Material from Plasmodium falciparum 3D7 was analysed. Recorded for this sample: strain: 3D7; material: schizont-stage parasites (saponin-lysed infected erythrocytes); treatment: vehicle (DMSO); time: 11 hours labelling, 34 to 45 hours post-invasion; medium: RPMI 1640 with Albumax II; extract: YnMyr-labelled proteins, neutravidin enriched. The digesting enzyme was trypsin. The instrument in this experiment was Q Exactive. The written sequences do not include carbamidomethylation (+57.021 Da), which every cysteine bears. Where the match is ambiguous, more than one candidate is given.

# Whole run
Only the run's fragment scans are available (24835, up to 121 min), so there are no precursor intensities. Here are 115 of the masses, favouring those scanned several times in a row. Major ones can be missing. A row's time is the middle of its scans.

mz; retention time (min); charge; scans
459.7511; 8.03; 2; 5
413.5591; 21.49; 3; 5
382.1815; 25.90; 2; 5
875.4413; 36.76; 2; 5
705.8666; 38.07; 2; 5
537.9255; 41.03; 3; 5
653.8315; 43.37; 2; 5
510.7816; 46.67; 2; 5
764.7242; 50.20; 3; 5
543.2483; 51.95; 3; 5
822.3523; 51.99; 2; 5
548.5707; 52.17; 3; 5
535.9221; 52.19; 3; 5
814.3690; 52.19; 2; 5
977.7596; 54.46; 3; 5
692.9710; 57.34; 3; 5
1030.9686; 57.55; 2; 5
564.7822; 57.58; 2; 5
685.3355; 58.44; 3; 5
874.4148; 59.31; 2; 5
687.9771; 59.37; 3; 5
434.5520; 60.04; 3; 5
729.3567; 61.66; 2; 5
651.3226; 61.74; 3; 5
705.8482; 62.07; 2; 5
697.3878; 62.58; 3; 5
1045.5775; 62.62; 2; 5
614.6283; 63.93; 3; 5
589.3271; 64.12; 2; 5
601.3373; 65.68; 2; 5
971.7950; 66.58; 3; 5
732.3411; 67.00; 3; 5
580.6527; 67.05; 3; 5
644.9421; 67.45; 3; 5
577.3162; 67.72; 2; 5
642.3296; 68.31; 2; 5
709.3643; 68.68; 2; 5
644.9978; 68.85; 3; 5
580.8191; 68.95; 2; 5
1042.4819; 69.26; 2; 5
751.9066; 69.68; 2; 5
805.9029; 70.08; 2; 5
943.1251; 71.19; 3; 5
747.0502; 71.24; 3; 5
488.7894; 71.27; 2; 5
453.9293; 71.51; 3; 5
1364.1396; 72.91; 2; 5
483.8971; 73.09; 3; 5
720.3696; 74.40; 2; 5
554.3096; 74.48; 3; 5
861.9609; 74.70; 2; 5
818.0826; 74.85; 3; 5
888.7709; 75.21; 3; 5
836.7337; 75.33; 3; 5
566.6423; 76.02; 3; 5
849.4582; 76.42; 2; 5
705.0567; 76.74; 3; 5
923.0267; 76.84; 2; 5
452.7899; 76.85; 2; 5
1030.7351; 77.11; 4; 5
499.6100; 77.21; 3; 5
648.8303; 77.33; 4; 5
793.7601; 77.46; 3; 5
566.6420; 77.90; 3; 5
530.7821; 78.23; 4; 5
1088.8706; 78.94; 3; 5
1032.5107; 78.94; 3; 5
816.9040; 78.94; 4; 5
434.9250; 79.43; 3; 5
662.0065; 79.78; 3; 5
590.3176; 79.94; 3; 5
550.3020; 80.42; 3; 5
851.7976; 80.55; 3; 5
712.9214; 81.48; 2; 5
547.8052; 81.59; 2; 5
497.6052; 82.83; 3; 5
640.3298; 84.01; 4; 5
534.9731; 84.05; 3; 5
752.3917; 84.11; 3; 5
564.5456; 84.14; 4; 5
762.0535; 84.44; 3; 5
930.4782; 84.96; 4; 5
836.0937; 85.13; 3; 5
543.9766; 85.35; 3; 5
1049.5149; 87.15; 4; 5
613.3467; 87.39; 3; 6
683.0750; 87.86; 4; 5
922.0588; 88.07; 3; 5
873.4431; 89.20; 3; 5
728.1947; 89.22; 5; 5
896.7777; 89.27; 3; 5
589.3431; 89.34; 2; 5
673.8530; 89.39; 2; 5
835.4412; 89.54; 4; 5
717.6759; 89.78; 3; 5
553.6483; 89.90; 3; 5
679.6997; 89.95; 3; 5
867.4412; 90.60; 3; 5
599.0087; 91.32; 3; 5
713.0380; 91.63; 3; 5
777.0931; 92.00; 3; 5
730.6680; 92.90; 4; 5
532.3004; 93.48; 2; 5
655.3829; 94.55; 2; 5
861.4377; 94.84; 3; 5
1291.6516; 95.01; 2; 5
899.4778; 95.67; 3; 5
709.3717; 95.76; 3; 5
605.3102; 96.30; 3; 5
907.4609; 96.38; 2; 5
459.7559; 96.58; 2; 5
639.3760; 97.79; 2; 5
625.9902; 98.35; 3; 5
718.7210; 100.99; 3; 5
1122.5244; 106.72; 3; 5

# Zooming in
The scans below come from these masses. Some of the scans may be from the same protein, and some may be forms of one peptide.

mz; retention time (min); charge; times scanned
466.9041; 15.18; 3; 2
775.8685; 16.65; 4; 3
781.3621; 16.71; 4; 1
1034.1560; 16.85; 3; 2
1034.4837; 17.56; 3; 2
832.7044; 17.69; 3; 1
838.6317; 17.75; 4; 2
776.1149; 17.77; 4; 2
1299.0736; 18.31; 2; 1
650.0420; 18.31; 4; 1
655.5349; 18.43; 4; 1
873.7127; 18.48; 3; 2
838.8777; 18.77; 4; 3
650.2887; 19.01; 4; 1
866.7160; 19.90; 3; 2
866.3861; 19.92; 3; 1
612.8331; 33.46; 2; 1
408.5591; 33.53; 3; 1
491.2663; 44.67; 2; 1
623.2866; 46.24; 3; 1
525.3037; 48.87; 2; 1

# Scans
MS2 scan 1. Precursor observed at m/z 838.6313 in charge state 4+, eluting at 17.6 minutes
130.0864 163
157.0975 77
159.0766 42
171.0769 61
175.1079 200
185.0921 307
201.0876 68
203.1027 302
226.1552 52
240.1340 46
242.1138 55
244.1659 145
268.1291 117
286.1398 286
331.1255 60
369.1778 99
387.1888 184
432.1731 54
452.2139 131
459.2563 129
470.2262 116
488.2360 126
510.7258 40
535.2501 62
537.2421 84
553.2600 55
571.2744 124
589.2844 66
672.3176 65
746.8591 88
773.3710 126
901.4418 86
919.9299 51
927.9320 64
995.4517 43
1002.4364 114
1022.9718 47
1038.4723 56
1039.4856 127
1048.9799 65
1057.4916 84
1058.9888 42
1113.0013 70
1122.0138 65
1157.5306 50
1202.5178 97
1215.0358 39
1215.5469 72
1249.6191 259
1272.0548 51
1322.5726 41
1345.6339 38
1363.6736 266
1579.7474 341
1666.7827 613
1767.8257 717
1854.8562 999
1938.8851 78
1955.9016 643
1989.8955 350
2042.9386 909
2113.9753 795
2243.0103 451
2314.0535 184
Annotation: y1-NH3 130.0864, internal AS 159.0766, a2 175.1079, b2-H2O 185.0921, internal AE 201.0876, b2 203.1027, y2-H2O 226.1552, y2 244.1659, b3-H2O 286.1398, internal TND 331.1255, y7 2+ 387.1888, internal TTND 432.1731, y4 459.2563, b5-H2O 488.2360, y5-NH3 571.2744, b6-H2O 589.2844, y13 2+ 746.8591, y7 773.3710, y17 2+ 927.9320, y20-NH3 2+ 1048.9799, y20 2+ 1057.4916, y21-H2O 2+ 1113.0013, y21 2+ 1122.0138, y22 2+ 1157.5306, y23 2+ 1215.0358, y23 2+ M+1 1215.5469, y11 1249.6191, y24 2+ 1272.0548, y12 1363.6736, y14 1579.7474, y15 1666.7827, y16 1767.8257, y17 1854.8562, y18-NH3 1938.8851, y18 1955.9016, y19 2042.9386, y20 2113.9753, y21 2243.0103, y22 2314.0535
Plausible peptides:
#1 TTTTTTTTNDAEASTSTSSENPNHKNAETNPK (very strong, 99%)

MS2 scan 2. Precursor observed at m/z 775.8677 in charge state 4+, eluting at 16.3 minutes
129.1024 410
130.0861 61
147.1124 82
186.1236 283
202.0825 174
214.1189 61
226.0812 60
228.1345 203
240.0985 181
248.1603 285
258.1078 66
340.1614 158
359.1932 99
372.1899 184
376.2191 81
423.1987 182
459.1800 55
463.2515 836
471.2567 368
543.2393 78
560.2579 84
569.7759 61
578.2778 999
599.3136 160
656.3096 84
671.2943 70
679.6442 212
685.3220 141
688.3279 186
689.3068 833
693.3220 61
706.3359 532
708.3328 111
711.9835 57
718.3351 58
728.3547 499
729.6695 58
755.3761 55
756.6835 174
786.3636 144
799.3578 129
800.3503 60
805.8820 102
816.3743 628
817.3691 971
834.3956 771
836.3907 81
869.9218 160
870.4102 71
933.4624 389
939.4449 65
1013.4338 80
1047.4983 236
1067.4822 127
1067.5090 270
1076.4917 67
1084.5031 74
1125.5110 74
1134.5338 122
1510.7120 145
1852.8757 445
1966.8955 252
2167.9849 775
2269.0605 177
Annotation: y1-H2O 129.1024, y1-NH3 130.0861, y1 147.1124, b2 186.1236, internal NS 202.0825, internal NV 214.1189, internal VQ 228.1345, internal QE-H2O 240.0985, y2 248.1603, internal QE 258.1078, internal PNQ 340.1614, y3-NH3 359.1932, b4 372.1899, y3 376.2191, internal QQDS 459.1800, y4 463.2515, b5 471.2567, y5-H2O 560.2579, b11 2+ 569.7759, y5 578.2778, b6 599.3136, b18 3+ 656.3096, b19 3+ 685.3220, y6-H2O 688.3279, y6-NH3 689.3068, y6 706.3359, b7 728.3547, b14 2+ 755.3761, b15 2+ 805.8820, y7-H2O 816.3743, y7-NH3 817.3691, y7 834.3956, b16 2+ 869.9218, y8 933.4624, b9 939.4449, y9 1047.4983, b10 1067.5090, b20 2+ 1084.5031, b21-NH3 2+ 1125.5110, y10 1134.5338, b17 1852.8757, b18 1966.8955, b20 2167.9849
Plausible peptides:
#1 GKGEVQEPNQANKETQNNSNVQQDSQTK (very strong, 99%)

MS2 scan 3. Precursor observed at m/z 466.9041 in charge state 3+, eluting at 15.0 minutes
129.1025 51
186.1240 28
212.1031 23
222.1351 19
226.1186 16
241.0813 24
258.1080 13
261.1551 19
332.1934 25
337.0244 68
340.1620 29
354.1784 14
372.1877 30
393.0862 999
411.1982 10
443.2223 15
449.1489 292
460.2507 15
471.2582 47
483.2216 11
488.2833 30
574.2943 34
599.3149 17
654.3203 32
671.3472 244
Relative to scan 2, this peptide measures about 1701.75 Da lighter. Recurring here: that scan's b2, b4, b5 and b6.
Annotation: y1-H2O 129.1025, b2 186.1240, b3-NH3 226.1186, y2 261.1551, y3 332.1934, internal PNQ 340.1620, b4-H2O 354.1784, b4 372.1877, internal PNQA 411.1982, y4-NH3 443.2223, y4 460.2507, b5 471.2582, y5 574.2943, b6 599.3149, y6-NH3 654.3203, y6 671.3472
Plausible peptides:
#1 GKGEVQEPNQANK (very strong, 99%)

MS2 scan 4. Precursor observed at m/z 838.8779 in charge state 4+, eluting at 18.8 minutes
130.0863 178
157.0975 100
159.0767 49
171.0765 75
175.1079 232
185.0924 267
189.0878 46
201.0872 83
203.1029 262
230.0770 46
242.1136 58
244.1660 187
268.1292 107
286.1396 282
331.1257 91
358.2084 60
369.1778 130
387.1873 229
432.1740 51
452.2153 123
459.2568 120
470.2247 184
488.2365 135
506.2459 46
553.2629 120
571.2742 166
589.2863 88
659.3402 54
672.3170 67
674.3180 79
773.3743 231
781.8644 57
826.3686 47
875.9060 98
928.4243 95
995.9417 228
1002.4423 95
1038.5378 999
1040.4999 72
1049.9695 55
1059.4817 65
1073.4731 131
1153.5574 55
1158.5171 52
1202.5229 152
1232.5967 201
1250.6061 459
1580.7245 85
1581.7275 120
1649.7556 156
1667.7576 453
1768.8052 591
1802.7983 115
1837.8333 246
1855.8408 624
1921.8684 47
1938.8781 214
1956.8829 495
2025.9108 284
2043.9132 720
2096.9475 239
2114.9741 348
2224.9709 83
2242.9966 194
Relative to scan 1, the neutral mass is about 0.99 Da heavier. Recurring here: that scan's b2, y2, y4, y7 and y7 2+. Moved by the same mass: scan 1's y11 to 1250.6061, y14 to 1580.7245, y15 to 1667.7576, y16 to 1768.8052, y17 to 1855.8408.
Annotation: y1-NH3 130.0863, internal AS 159.0767, internal ST-H2O 171.0765, a2 175.1079, b2-H2O 185.0924, internal ST 189.0878, internal AE 201.0872, b2 203.1029, internal ND 230.0770, y2 244.1660, b3-H2O 286.1396, internal TND 331.1257, y3 358.2084, y7 2+ 387.1873, internal TTND 432.1740, y4 459.2568, b5-H2O 488.2365, b5 506.2459, y5-NH3 571.2742, b6-H2O 589.2863, y6 659.3402, y12-NH3 2+ 674.3180, y7 773.3743, y14-H2O 2+ 781.8644, y16-H2O 2+ 875.9060, y17 2+ 928.4243, y9 1038.5378, y10 1153.5574, y11-H2O 1232.5967, y11 1250.6061, y14 1580.7245, y14 M+1 1581.7275, y15-H2O 1649.7556, y15 1667.7576, y16 1768.8052, y17-H2O 1837.8333, y17 1855.8408, y18-H2O 1938.8781, y18 1956.8829, y19-H2O 2025.9108, y19 2043.9132, y20-H2O 2096.9475, y20 2114.9741
Plausible peptides:
#1 TTTTTTTTNDAEASTSTSSENPN(+0.98)HKNAETNPK (strong, 95%)
#2 TTTTTTTTNDAEASTSTSSENPNHKN(+0.98)AETNPK (very weak, 5%)

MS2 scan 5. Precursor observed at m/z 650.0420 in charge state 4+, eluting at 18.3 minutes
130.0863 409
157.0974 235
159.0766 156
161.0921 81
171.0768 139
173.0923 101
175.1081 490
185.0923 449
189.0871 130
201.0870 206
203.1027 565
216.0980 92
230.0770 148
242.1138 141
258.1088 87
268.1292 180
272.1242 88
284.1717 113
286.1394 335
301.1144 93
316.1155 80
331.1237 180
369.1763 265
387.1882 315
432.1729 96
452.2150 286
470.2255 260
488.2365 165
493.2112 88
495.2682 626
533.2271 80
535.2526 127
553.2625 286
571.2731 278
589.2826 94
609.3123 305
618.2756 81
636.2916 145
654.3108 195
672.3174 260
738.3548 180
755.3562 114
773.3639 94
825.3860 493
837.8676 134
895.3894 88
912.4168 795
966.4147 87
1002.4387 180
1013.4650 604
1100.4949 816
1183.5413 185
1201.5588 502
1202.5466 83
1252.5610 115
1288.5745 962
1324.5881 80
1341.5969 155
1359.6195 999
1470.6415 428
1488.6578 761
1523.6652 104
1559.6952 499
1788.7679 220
Compared with scan 1, the neutral mass is about 754.36 Da lighter. Recurring here: scan 1's b2. Moved by the same mass: scan 1's y11 to 495.2682 (y4 here), y12 to 609.3123 (y5 here), y14 to 825.3860 (y7 here), y15 to 912.4168 (y8 here), y16 to 1013.4650 (y9 here).
Annotation: y1-NH3 130.0863, internal AS 159.0766, internal ST-CO 161.0921, internal ST-H2O 171.0768, internal AE-CO 173.0923, a2 175.1081, b2-H2O 185.0923, internal ST 189.0871, internal AE 201.0870, b2 203.1027, internal TN 216.0980, internal ND 230.0770, internal AEA 272.1242, y2 284.1717, b3-H2O 286.1394, internal NDA 301.1144, internal DAE 316.1155, internal TND 331.1237, b4-H2O 387.1882, internal TTND 432.1729, b5-H2O 488.2365, y4 495.2682, b6-H2O 589.2826, y5 609.3123, y6 738.3548, y7 825.3860, y16 2+ 837.8676, y8-NH3 895.3894, y8 912.4168, y9 1013.4650, y10 1100.4949, y11-H2O 1183.5413, y12 1288.5745, y13-H2O 1341.5969, y13 1359.6195, y14-H2O 1470.6415, y14 1488.6578, y15 1559.6952, y17 1788.7679
Plausible peptides:
#1 TTTTTTTTNDAEASTSTSSENPNHK (very strong, 99%)

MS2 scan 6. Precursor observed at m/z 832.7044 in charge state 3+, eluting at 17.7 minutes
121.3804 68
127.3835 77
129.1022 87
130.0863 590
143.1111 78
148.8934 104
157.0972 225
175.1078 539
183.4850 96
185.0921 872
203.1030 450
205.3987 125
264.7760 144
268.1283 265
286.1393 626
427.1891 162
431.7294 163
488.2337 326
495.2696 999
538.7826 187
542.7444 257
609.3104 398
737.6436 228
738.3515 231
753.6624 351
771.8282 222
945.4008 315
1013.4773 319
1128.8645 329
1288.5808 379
Against scan 5, this peptide measures about 101.05 Da lighter. Shared peaks include that scan's b2, y4, y5, y6, y9 and y12.
Annotation: y1-H2O 129.1022, y1-NH3 130.0863, a2 175.1078, b2-H2O 185.0921, b2 203.1030, b3-H2O 286.1393, b5-H2O 488.2337, y4 495.2696, y5 609.3104, y6 738.3515, y15-NH3 2+ 771.8282, y18 2+ 945.4008, y9 1013.4773, y12 1288.5808
Plausible peptides:
#1 TTTTTTTNDAEASTSTSSENPNHK (strong, 90%)

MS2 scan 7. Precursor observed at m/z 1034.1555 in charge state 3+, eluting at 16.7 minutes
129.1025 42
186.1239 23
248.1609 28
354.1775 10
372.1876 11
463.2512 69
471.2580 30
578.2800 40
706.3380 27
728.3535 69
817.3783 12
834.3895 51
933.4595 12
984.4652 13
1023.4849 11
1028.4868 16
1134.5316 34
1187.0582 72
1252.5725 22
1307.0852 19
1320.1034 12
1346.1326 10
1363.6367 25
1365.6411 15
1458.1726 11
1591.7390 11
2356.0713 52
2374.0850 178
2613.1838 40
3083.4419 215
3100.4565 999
Same neutral mass as scan 2, in a different charge state and at about the same time. Recurring here: scan 2's b7, y2, y4, y5, y6, y7, y8 and y10.
Annotation: y1-H2O 129.1025, b2 186.1239, y2 248.1609, b4-H2O 354.1775, b4 372.1876, y4 463.2512, b5 471.2580, y5 578.2800, y6 706.3380, b7 728.3535, y7-NH3 817.3783, y7 834.3895, y8 933.4595, p-NH3 3+ 1028.4868, y10 1134.5316, y21 2+ 1187.0582, b12 1252.5725, y23-NH3 2+ 1307.0852, b13-NH3 1363.6367, y26 2+ 1458.1726, y14 1591.7390, y21-NH3 2356.0713, y23-NH3 2613.1838, p 3100.4565
Plausible peptides:
#1 GKGEVQEPNQANKETQNNSNVQQDSQTK (strong, 90%)

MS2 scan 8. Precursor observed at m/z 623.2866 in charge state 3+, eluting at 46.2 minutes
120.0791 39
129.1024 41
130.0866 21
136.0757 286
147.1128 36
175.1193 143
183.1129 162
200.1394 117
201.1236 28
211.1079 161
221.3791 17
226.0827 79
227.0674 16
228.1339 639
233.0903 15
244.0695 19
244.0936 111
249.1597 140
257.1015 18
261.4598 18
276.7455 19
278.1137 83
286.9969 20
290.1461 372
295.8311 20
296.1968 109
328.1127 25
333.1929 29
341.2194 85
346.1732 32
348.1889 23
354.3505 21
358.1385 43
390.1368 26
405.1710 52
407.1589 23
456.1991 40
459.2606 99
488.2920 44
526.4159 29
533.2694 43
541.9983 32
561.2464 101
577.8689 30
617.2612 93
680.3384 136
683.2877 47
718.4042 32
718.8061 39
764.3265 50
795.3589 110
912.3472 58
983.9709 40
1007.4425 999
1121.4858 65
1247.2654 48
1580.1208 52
Annotation: immonium F 120.0791, immonium Y 136.0757, y1 175.1193, a2 200.1394, b2-NH3 211.1079, internal NE-H2O 226.0827, b2 228.1339, internal NE 244.0936, internal YN 278.1137, y2 290.1461, internal PDD 328.1127, b3 341.2194, internal NEN 358.1385, y3 405.1710, internal YNE 407.1589, y4 533.2694, y9 2+ 561.2464, y10-NH3 2+ 617.2612, y5 680.3384, y12 2+ 764.3265, y6 795.3589, y8 1007.4425, y9 1121.4858
Plausible peptides:
#1 LNLYNENPDDFKDDR (very strong, 99%)

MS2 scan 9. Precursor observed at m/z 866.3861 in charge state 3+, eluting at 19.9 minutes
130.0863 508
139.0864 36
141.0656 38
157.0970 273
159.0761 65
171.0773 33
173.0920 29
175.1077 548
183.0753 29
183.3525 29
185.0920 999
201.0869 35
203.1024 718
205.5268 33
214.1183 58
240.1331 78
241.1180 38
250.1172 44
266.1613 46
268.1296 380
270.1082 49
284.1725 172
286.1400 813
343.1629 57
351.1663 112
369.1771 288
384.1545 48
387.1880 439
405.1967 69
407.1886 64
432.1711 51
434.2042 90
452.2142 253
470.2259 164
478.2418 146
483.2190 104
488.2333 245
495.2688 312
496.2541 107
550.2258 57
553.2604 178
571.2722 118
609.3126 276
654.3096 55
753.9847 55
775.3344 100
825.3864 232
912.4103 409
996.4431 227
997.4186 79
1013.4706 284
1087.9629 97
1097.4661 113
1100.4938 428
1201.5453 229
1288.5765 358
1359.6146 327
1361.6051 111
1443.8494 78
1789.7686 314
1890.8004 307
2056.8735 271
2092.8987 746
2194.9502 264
The same neutral mass as scan 5, in a different charge state, but 2 min later. Recurring here: scan 5's y4, y5, y7, y8, y9, y10, y12 and y13.
Annotation: y1-NH3 130.0863, internal AS-H2O 141.0656, internal AS 159.0761, internal AE-CO 173.0920, a2 175.1077, internal AE-H2O 183.0753, b2-H2O 185.0920, internal AE 201.0869, b2 203.1024, y2-H2O 266.1613, y2 284.1725, b3-H2O 286.1400, b4-H2O 387.1880, b4 405.1967, internal TTND 432.1711, y4-NH3 478.2418, b5-H2O 488.2333, y4 495.2688, y5 609.3126, y7 825.3864, y8 912.4103, y9-NH3 996.4431, y9 1013.4706, y21-H2O 2+ 1087.9629, y10 1100.4938, y11 1201.5453, y12 1288.5765, y13 1359.6146
Plausible peptides:
#1 TTTTTTTTNDAEASTSTSSENPNHK (very strong, 99%)

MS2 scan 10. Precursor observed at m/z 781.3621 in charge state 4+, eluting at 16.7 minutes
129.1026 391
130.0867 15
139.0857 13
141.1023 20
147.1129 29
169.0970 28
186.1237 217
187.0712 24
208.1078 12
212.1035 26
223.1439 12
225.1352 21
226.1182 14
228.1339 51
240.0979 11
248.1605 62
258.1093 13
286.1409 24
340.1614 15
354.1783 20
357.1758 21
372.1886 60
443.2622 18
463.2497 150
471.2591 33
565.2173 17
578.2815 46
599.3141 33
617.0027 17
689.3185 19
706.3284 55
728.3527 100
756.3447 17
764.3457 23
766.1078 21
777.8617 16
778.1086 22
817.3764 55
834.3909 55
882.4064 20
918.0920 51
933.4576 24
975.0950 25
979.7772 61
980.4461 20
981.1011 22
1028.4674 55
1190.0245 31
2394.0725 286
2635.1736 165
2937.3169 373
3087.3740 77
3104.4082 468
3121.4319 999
Annotation: y1-H2O 129.1026, y1-NH3 130.0867, y1 147.1129, b2-NH3 169.0970, b2 186.1237, b3-H2O 225.1352, b3-NH3 226.1182, y2 248.1605, internal GEV 286.1409, internal PNQ 340.1614, b4-H2O 354.1783, internal EVQ 357.1758, b4 372.1886, a5 443.2622, y4 463.2497, b5 471.2591, y5 578.2815, b6 599.3141, y6-NH3 689.3185, y6 706.3284, b7 728.3527, y7-NH3 817.3764, y7 834.3909, y8 933.4576, y26 3+ 979.7772, y18 2+ 1028.4674, y23-NH3 2635.1736, y26 2937.3169
Plausible peptides:
#1 GKGEVQEPNQANKETQNNSNVQQDSQTK + a sodium ion in place of a proton (+21.982 Da) (site open) (weak, 40%)
#2 other (weak, 60%)

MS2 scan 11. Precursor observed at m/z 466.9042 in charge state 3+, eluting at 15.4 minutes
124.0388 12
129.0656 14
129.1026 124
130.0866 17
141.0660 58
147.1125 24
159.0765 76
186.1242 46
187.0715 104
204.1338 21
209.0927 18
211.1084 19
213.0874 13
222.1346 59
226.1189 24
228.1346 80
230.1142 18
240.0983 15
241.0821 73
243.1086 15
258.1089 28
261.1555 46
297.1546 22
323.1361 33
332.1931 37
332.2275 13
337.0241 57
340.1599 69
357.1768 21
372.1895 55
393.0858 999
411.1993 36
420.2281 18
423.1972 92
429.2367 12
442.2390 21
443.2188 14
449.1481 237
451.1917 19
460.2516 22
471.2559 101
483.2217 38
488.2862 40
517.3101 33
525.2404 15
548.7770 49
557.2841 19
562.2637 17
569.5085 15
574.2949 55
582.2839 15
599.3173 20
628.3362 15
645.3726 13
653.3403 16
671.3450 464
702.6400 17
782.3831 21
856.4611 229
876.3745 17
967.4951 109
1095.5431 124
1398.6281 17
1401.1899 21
The same precursor as scan 3 and at about the same time. Shared peaks include that scan's b4, b5, b6, y2, y3, y4, y5 and y6.
Annotation: y1-H2O 129.1026, y1-NH3 130.0866, y1 147.1125, b2 186.1242, b3-NH3 226.1189, y2 261.1555, y3 332.1931, internal PNQ 340.1599, internal EVQ 357.1768, b4 372.1895, internal PNQA 411.1993, y4-H2O 442.2390, y4 460.2516, b5 471.2559, internal PNQAN 525.2404, y5 574.2949, b6-NH3 582.2839, b6 599.3173, y6 671.3450, y7-H2O 782.3831
Plausible peptides:
#1 GKGEVQEPNQANK (very strong, 99%)

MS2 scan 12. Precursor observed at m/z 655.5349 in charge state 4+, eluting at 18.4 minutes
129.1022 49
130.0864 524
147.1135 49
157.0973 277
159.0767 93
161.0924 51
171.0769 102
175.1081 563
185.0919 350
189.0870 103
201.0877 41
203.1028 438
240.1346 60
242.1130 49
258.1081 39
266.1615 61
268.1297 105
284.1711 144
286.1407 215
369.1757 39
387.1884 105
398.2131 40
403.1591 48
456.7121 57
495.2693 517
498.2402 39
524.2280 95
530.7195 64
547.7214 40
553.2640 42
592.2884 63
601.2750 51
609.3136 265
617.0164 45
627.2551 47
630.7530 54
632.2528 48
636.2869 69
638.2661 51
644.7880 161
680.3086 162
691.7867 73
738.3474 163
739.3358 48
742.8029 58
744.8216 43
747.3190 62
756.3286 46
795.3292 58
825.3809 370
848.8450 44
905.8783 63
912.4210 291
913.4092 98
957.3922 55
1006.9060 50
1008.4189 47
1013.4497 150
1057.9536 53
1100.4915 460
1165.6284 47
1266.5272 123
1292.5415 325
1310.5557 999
Relative to scan 5, this peptide measures about 21.97 Da heavier. The peaks in common include scan 5's y2, y4, y5, y6, y7, y8, y9 and y10. Shifted by that mass, divided by the ion's charge: scan 5's y16 2+ to 848.8450.
Annotation: y1-H2O 129.1022, y1-NH3 130.0864, y1 147.1135, internal AS 159.0767, internal ST-CO 161.0924, internal ST-H2O 171.0769, a2 175.1081, b2-H2O 185.0919, internal ST 189.0870, internal AE 201.0877, b2 203.1028, y2-H2O 266.1615, y2 284.1711, b3-H2O 286.1407, b4-H2O 387.1884, y3 398.2131, y8 2+ 456.7121, y4 495.2693, y9-H2O 2+ 498.2402, y5-NH3 592.2884, y11 2+ 601.2750, y5 609.3136, y12-NH3 2+ 636.2869, y12 2+ 644.7880, y13 2+ 680.3086, y6 738.3474, y14 2+ 744.8216, y7 825.3809, y16 2+ 848.8450, y17 2+ 905.8783, y8 912.4210, y19 2+ 1006.9060, y9 1013.4497, y10 1100.4915
Plausible peptides:
#1 TTTTTTTTNDAEASTSTSSENPNHK and a sodium ion in place of a proton (+21.982 Da), position not fixed by the fragments (strong, 90%)

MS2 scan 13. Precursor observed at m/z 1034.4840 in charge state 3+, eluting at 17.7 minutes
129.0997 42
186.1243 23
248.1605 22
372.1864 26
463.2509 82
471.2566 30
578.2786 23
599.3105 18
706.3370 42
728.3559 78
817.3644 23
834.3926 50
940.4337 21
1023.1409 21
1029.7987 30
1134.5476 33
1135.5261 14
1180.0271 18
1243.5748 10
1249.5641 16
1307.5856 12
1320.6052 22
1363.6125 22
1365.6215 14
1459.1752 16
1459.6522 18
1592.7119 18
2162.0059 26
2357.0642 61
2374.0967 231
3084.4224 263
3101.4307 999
Annotation: b2 186.1243, y2 248.1605, b4 372.1864, y4 463.2509, b5 471.2566, y5 578.2786, b6 599.3105, y6 706.3370, b7 728.3559, y7-NH3 817.3644, y7 834.3926, b21 2+ 1134.5476, y10 1135.5261, y22-NH3 2+ 1243.5748, y11 1249.5641, y23-NH3 2+ 1307.5856, y12 1363.6125, y24 2+ 1365.6215, y14 1592.7119, y21-NH3 2357.0642, y21 2374.0967, p 3101.4307
Plausible peptides:
#1 GKGEVQEPNQANKETQNNSN(+0.98)VQQDSQTK (weak, 50%)
#2 GKGEVQEPNQANKETQNN(+0.98)SNVQQDSQTK (weak, 45%)

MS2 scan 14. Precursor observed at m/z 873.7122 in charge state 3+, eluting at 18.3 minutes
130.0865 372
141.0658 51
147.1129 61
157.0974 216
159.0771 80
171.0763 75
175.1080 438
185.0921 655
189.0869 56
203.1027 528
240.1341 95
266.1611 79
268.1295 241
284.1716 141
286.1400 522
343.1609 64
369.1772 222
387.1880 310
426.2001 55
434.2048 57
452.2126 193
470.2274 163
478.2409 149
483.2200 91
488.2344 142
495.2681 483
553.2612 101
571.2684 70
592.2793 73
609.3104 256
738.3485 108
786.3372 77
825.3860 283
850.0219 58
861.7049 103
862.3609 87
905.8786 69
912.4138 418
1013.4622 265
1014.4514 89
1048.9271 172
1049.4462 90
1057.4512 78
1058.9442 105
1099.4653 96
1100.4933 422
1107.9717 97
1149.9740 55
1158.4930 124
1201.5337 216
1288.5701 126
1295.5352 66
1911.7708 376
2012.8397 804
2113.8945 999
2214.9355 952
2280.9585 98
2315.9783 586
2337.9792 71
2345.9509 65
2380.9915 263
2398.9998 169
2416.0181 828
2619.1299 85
Same neutral mass as scan 12, at another charge and at about the same time. A modification may sit on another residue here, which would move the fragments between the two sites. Shared peaks include scan 12's y4, y5, y6, y7, y8, y9, y10 and y17 2+.
Annotation: y1-NH3 130.0865, internal AS-H2O 141.0658, y1 147.1129, internal AS 159.0771, internal ST-H2O 171.0763, a2 175.1080, b2-H2O 185.0921, internal ST 189.0869, b2 203.1027, y2-H2O 266.1611, y2 284.1716, b3-H2O 286.1400, b4-H2O 387.1880, y4-NH3 478.2409, b5-H2O 488.2344, y4 495.2681, y5-NH3 592.2793, y5 609.3104, y6 738.3485, y7 825.3860, y17 2+ 905.8786, y8 912.4138, y9 1013.4622, y20-NH3 2+ 1048.9271, y20 2+ 1057.4512, y21-NH3 2+ 1099.4653, y10 1100.4933, y21 2+ 1107.9717, y22-NH3 2+ 1149.9740, y22 2+ 1158.4930, y11 1201.5337, y12 1288.5701, y18 1911.7708, y19 2012.8397, y20 2113.8945, y21 2214.9355, y22 2315.9783, y23-H2O 2398.9998, p 2619.1299
Plausible peptides:
#1 TTTTTTTTNDAEASTSTSSENPNHK and a sodium ion in place of a proton (+21.982 Da), position not fixed by the fragments (strong, 90%)

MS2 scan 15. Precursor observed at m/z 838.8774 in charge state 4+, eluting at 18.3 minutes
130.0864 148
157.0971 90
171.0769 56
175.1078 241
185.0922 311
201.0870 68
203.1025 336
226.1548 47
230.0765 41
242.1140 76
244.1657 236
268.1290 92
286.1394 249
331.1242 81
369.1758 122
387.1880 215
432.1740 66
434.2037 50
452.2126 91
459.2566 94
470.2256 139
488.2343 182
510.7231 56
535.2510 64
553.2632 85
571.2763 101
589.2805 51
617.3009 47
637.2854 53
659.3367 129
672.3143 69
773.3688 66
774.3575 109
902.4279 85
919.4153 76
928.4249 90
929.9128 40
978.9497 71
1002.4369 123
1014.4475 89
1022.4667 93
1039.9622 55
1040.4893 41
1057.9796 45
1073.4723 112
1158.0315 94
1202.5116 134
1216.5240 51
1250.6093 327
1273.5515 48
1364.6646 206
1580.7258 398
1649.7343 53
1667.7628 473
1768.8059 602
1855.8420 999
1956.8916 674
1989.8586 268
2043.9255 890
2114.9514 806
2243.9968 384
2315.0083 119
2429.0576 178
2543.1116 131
Same precursor as scan 4 and at about the same time. A modification may sit on another residue here, which would move the fragments between the two sites. Shared peaks include scan 4's y14, y15, y16, y17, y17 2+, y18, y19 and y20.
Annotation: y1-NH3 130.0864, a2 175.1078, b2-H2O 185.0922, internal AE 201.0870, b2 203.1025, y2-H2O 226.1548, internal ND 230.0765, y2 244.1657, b3-H2O 286.1394, internal TND 331.1242, b4-H2O 387.1880, internal TTND 432.1740, y4 459.2566, b5-H2O 488.2343, y5-NH3 571.2763, b6-H2O 589.2805, y11-NH3 2+ 617.3009, y6 659.3367, y7 774.3575, y17-H2O 2+ 919.4153, y17 2+ 928.4249, y18 2+ 978.9497, y19 2+ 1022.4667, y20 2+ 1057.9796, y22 2+ 1158.0315, y11 1250.6093, y12 1364.6646, y14 1580.7258, y15-H2O 1649.7343, y15 1667.7628, y16 1768.8059, y17 1855.8420, y18 1956.8916, y19 2043.9255, y20 2114.9514, y21 2243.9968
Plausible peptides:
#1 TTTTTTTTNDAEASTSTSSENPNHKN(+0.98)AETNPK (strong, 95%)

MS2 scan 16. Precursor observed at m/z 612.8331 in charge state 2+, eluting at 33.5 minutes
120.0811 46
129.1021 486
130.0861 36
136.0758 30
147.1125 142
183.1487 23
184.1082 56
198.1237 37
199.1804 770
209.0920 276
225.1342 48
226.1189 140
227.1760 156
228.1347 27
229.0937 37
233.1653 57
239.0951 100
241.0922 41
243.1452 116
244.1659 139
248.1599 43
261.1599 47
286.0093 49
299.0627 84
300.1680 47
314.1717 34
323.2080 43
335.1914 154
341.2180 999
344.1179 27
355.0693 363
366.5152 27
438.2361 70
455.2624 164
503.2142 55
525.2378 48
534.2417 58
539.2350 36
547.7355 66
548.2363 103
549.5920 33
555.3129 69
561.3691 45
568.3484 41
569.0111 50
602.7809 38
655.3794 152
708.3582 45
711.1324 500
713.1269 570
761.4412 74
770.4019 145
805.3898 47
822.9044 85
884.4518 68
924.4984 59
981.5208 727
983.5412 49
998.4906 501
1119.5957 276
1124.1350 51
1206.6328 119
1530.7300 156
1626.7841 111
Annotation: y1-H2O 129.1021, y1-NH3 130.0861, y1 147.1125, a2 199.1804, b2 227.1760, y2 244.1659, b3-H2O 323.2080, b3 341.2180, internal NND 344.1179, b4-NH3 438.2361, b4 455.2624, y5 568.3484, y6 655.3794, b7 770.4019, b8 884.4518, y9 998.4906
Plausible peptides:
#1 LINNDSINPPK (very strong, 99%)

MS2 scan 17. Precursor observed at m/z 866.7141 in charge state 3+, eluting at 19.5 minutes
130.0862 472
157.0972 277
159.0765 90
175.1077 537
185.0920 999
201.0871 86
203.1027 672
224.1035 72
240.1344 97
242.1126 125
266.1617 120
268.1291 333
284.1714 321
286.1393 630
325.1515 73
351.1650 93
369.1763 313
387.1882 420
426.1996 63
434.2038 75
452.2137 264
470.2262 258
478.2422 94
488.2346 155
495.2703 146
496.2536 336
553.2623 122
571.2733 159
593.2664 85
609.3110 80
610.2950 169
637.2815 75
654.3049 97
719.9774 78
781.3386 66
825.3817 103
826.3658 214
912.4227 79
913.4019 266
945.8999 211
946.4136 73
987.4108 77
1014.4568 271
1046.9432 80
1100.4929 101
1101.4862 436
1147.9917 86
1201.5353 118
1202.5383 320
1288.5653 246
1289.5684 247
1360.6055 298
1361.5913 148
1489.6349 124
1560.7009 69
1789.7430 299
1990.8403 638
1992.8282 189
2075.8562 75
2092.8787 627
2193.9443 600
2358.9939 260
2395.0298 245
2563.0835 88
Compared with scan 5, the neutral mass is about 0.98 Da heavier. Recurring here: that scan's b2 and y2. Moved by the same mass: scan 5's y4 to 496.2536, y5 to 610.2950, y7 to 826.3658, y8 to 913.4019, y9 to 1014.4568.
Annotation: y1-NH3 130.0862, internal AS 159.0765, a2 175.1077, b2-H2O 185.0920, internal AE 201.0871, b2 203.1027, y2-H2O 266.1617, y2 284.1714, b3-H2O 286.1393, b4-H2O 387.1882, y4-H2O 478.2422, b5-H2O 488.2346, y4 496.2536, y5-NH3 593.2664, y5 610.2950, y7 826.3658, y8 913.4019, y18 2+ 945.8999, y19-H2O 2+ 987.4108, y9 1014.4568, y20 2+ 1046.9432, y10 1101.4862, y22 2+ 1147.9917, y11 1202.5383, y12 1289.5684, y13 1360.6055, y14 1489.6349, y15 1560.7009, y17 1789.7430, y20-NH3 2075.8562, y20 2092.8787, y21 2193.9443
Plausible peptides:
#1 TTTTTTTTNDAEASTSTSSENPN(+0.98)HK (moderate, 75%)
#2 TTTTTTTTNDAEASTSTSSEN(+0.98)PNHK (very weak, 20%)

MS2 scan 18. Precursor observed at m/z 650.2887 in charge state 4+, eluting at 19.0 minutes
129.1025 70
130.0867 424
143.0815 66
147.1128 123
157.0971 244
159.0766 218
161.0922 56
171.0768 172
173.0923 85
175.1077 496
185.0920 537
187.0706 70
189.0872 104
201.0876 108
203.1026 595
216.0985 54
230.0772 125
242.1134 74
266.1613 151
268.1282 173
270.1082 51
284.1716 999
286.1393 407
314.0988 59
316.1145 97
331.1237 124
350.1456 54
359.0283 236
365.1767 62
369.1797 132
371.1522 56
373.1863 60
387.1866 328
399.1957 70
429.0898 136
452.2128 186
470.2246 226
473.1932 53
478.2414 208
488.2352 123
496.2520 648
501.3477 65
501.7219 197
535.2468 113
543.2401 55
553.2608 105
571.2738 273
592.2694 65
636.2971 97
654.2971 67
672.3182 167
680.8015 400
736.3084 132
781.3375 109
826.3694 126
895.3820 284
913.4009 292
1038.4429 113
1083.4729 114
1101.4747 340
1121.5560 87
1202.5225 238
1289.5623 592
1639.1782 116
Against scan 5, the neutral mass is about 0.99 Da heavier. Shared peaks include scan 5's b2 and y2. Moved by the same mass: scan 5's y4 to 496.2520, y7 to 826.3694, y8 to 913.4009, y10 to 1101.4747, y12 to 1289.5623.
Annotation: y1-H2O 129.1025, y1-NH3 130.0867, y1 147.1128, internal AS 159.0766, internal ST-CO 161.0922, internal ST-H2O 171.0768, internal AE-CO 173.0923, a2 175.1077, b2-H2O 185.0920, internal DA 187.0706, internal ST 189.0872, internal AE 201.0876, b2 203.1026, internal TN 216.0985, internal ND 230.0772, y2-H2O 266.1613, y2 284.1716, b3-H2O 286.1393, internal DAE 316.1145, internal TND 331.1237, internal PN(+0.98)H 350.1456, b4-H2O 387.1866, y3 399.1957, y4-H2O 478.2414, b5-H2O 488.2352, y4 496.2520, y13 2+ 680.8015, y7 826.3694, y17 2+ 895.3820, y8 913.4009, y10-H2O 1083.4729, y10 1101.4747, y11 1202.5225, y12 1289.5623
Plausible peptides:
#1 TTTTTTTTNDAEASTSTSSENPN(+0.98)HK (very strong, 98%)

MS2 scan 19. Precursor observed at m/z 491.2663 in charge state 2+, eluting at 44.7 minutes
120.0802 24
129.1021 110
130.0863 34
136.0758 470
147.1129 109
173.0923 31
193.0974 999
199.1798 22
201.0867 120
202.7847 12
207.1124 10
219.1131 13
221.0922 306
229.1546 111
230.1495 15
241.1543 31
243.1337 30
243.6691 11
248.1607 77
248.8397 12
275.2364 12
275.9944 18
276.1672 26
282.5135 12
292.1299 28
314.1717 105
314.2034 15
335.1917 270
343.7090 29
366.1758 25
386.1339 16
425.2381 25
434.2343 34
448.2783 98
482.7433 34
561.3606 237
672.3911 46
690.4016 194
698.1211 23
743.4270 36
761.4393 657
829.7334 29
Annotation: y1-H2O 129.1021, y1-NH3 130.0863, immonium Y 136.0758, y1 147.1129, internal AE-CO 173.0923, a2 193.0974, internal AE 201.0867, b2 221.0922, y2-H2O 230.1495, internal EL 243.1337, y2 248.1607, b3 292.1299, internal AEL 314.1717, y3 335.1917, y4 448.2783, y5 561.3606, y6-H2O 672.3911, y6 690.4016, y7-H2O 743.4270, y7 761.4393
Plausible peptides:
#1 GYAELLSTK (very strong, 99%)

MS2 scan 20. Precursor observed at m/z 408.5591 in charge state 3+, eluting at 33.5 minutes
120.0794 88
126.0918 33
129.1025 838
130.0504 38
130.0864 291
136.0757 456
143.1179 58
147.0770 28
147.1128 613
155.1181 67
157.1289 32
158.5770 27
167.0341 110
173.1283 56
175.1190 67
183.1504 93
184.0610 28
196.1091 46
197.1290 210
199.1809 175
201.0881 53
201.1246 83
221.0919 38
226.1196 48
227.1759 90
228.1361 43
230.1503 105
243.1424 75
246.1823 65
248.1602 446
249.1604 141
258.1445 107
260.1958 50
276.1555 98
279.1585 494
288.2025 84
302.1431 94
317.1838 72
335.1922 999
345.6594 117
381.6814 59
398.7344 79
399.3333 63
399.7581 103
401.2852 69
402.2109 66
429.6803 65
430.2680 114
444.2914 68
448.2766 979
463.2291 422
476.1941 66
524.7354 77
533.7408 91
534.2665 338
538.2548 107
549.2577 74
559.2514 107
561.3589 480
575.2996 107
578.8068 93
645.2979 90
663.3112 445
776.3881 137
Relative to scan 19, the neutral mass is about 242.14 Da heavier. Recurring here: that scan's y1, y2, y3, y4 and y5. Shifted by that mass: that scan's b2 to 463.2291 (b4 here), b3 to 534.2665 (b5 here).
Annotation: y1-H2O 129.1025, y1-NH3 130.0864, immonium Y 136.0757, y1 147.1128, internal LS-CO 173.1283, internal LL-CO 199.1809, internal AE 201.0881, internal LS 201.1246, internal GY 221.0919, b2-NH3 226.1196, internal LL 227.1759, y2-H2O 230.1503, b2 243.1424, y2 248.1602, y3-H2O 317.1838, y3 335.1922, y4-H2O 430.2680, y4 448.2766, b4 463.2291, b5 534.2665, y5 561.3589, b6-H2O 645.2979, b6 663.3112, b7 776.3881
Plausible peptides:
#1 NKGYAELLSTK (very strong, 99%)

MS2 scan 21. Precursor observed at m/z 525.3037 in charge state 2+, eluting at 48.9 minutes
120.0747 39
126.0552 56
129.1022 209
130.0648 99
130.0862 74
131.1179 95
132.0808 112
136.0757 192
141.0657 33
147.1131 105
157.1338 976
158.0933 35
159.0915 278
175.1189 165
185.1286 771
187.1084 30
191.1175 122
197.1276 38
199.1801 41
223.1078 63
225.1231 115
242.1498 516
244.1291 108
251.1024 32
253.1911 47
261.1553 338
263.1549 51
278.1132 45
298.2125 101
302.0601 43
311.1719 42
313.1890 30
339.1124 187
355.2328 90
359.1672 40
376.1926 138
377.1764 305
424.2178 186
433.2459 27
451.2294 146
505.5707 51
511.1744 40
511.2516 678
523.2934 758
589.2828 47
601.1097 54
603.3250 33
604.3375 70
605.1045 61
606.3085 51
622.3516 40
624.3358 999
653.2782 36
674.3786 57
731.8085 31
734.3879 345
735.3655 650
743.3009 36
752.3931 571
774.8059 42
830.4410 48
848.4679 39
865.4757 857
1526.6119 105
Annotation: y1-H2O 129.1022, y1-NH3 130.0862, immonium Y 136.0757, y1 147.1131, a2 157.1338, b2 185.1286, internal SY-CO 223.1078, internal LQ 242.1498, y2-NH3 244.1291, internal SY 251.1024, y2 261.1553, internal YN 278.1132, b3 298.2125, internal LLQ 355.2328, y3 424.2178, y7 2+ 433.2459, y4 511.2516, y5 624.3358, y6-H2O 734.3879, y6-NH3 735.3655, y6 752.3931, y7 865.4757
Plausible peptides:
#1 ALLQLSYNK (very strong, 99%)

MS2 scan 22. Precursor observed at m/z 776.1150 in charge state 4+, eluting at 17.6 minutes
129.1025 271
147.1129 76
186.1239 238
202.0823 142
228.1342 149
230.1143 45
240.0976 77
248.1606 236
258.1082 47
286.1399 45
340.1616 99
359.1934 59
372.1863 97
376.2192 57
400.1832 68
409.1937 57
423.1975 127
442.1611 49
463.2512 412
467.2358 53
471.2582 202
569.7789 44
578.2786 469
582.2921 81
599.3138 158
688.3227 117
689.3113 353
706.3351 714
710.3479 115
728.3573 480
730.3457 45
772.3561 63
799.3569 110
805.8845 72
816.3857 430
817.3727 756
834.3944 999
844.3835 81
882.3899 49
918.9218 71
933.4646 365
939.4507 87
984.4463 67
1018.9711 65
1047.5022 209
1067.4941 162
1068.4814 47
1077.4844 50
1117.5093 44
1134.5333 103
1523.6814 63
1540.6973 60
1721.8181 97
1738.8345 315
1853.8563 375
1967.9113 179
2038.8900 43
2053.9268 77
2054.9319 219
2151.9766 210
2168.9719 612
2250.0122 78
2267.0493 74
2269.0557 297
Annotation: y1-H2O 129.1025, y1 147.1129, b2 186.1239, internal SN 202.0823, internal VQ 228.1342, internal TQ 230.1143, internal QE-H2O 240.0976, y2 248.1606, internal QE 258.1082, internal GEV 286.1399, internal PNQ 340.1616, y3-NH3 359.1934, b4 372.1863, y3 376.2192, y4 463.2512, y8 2+ 467.2358, b5 471.2582, b11 2+ 569.7789, y5 578.2786, b6-NH3 582.2921, b6 599.3138, y6-H2O 688.3227, y6-NH3 689.3113, y6 706.3351, b7-H2O 710.3479, b7 728.3573, b15 2+ 805.8845, y7-H2O 816.3857, y7-NH3 817.3727, y7 834.3944, y8 933.4646, b9 939.4507, b18 2+ 984.4463, b19-H2O 2+ 1018.9711, y9 1047.5022, y10-NH3 1117.5093, y10 1134.5333, b16-NH3 1721.8181, b16 1738.8345, b18 1967.9113, b19 2054.9319, b20 2168.9719
Plausible peptides:
#1 GKGEVQEPNQANKETQNN(+0.98)SNVQQDSQTK (weak, 45%)
#2 GKGEVQEPNQANKETQN(+0.98)NSNVQQDSQTK (weak, 40%)
#3 GKGEVQEPNQANKETQ(+0.98)NNSNVQQDSQTK (very weak, 5%)
#4 GKGEVQEPNQAN(+0.98)KETQNNSNVQQDSQTK (very weak, 5%)

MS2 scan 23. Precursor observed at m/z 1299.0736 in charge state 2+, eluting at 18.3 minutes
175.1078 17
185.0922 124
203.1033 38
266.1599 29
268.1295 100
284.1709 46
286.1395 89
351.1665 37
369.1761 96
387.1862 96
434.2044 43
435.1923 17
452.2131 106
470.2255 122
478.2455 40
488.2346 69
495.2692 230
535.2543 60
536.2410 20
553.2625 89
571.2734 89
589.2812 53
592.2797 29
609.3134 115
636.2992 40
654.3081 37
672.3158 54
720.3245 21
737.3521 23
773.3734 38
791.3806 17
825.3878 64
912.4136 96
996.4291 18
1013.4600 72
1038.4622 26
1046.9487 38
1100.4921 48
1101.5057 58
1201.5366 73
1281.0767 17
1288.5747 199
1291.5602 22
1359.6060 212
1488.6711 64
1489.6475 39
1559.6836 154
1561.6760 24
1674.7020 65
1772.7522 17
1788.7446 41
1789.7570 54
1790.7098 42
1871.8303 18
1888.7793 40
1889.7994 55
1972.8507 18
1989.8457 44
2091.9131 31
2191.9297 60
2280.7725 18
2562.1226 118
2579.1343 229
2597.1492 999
The same neutral mass as scan 9, in a different charge state, but 2 min earlier. Shared peaks include scan 9's y5, y7, y8, y9, y10, y11, y12 and y13.
Annotation: a2 175.1078, b2-H2O 185.0922, b2 203.1033, y2-H2O 266.1599, y2 284.1709, b3-H2O 286.1395, b4-H2O 387.1862, y4-NH3 478.2455, b5-H2O 488.2346, y4 495.2692, b6-H2O 589.2812, y5-NH3 592.2797, y5 609.3134, b8-H2O 791.3806, y7 825.3878, y8 912.4136, y9-NH3 996.4291, y9 1013.4600, b10 1038.4622, y10 1100.4921, y11 1201.5366, y12 1288.5747, b13-H2O 1291.5602, y13 1359.6060, y14 1488.6711, y15 1559.6836, y16 1674.7020, b18 1772.7522, y17 1788.7446, y17 M+1 1789.7570, y18-H2O 1871.8303, y18 1889.7994, y19-H2O 1972.8507, y20 2091.9131, p 2597.1492
Plausible peptides:
#1 TTTTTTTTNDAEASTSTSSENPNHK (very strong, 99%)

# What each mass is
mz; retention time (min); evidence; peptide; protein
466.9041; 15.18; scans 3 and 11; GKGEVQEPNQANK; MSP2
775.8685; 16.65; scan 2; GKGEVQEPNQANKETQNNSNVQQDSQTK; MSP2
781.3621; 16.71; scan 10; GKGEVQEPNQANKETQNNSNVQQDSQTK with a sodium ion in place of a proton (+21.982 Da); the site is not settled (only a guess); MSP2, if the peptide is right
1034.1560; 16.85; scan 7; GKGEVQEPNQANKETQNNSNVQQDSQTK; MSP2
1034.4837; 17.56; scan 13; GKGEVQEPNQANKETQNNSN(+0.98)VQQDSQTK (site uncertain); MSP2
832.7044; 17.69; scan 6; TTTTTTTNDAEASTSTSSENPNHK; MSP2
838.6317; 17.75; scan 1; TTTTTTTTNDAEASTSTSSENPNHKNAETNPK; MSP2
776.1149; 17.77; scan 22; GKGEVQEPNQANKETQNN(+0.98)SNVQQDSQTK (site uncertain); MSP2
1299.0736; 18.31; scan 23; TTTTTTTTNDAEASTSTSSENPNHK; MSP2
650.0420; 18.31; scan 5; TTTTTTTTNDAEASTSTSSENPNHK; MSP2
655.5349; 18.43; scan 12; TTTTTTTTNDAEASTSTSSENPNHK with a sodium ion in place of a proton (+21.982 Da) (unlocalised); MSP2
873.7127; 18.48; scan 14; TTTTTTTTNDAEASTSTSSENPNHK with a sodium ion in place of a proton (+21.982 Da) (unlocalised); MSP2
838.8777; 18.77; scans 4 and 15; TTTTTTTTNDAEASTSTSSENPNHKN(+0.98)AETNPK; MSP2
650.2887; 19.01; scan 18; TTTTTTTTNDAEASTSTSSENPN(+0.98)HK; MSP2
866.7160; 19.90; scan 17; TTTTTTTTNDAEASTSTSSENPN(+0.98)HK (site uncertain); MSP2
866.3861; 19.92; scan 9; TTTTTTTTNDAEASTSTSSENPNHK; MSP2
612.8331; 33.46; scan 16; LINNDSINPPK; Eukaryotic translation initiation factor 3 subunit C (Q8I5Y3)
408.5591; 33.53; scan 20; NKGYAELLSTK; Eukaryotic translation initiation factor 3 subunit C (Q8I5Y3)
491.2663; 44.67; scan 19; GYAELLSTK; Eukaryotic translation initiation factor 3 subunit C (Q8I5Y3)
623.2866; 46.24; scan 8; LNLYNENPDDFKDDR; Eukaryotic translation initiation factor 3 subunit C (Q8I5Y3)
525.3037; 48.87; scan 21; ALLQLSYNK; Eukaryotic translation initiation factor 3 subunit C (Q8I5Y3)

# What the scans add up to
- Scans 1, 2, 3, 4, 5, 6, 7, 9, 11, 12, 13, 14, 15, 17, 18, 22 and 23: 5 peptides of Merozoite surface protein 2 (MSP2, P50498). These scans cover residues 101-160 of its 272 residues. Scan 10 may belong here too.
- Scans 8, 16, 19, 20 and 21: 5 peptides of Eukaryotic translation initiation factor 3 subunit C (PF3D7_1206200, Q8I5Y3). These scans cover residues 158-172, 335-345, 590-600 and 621-629 of its 984 residues.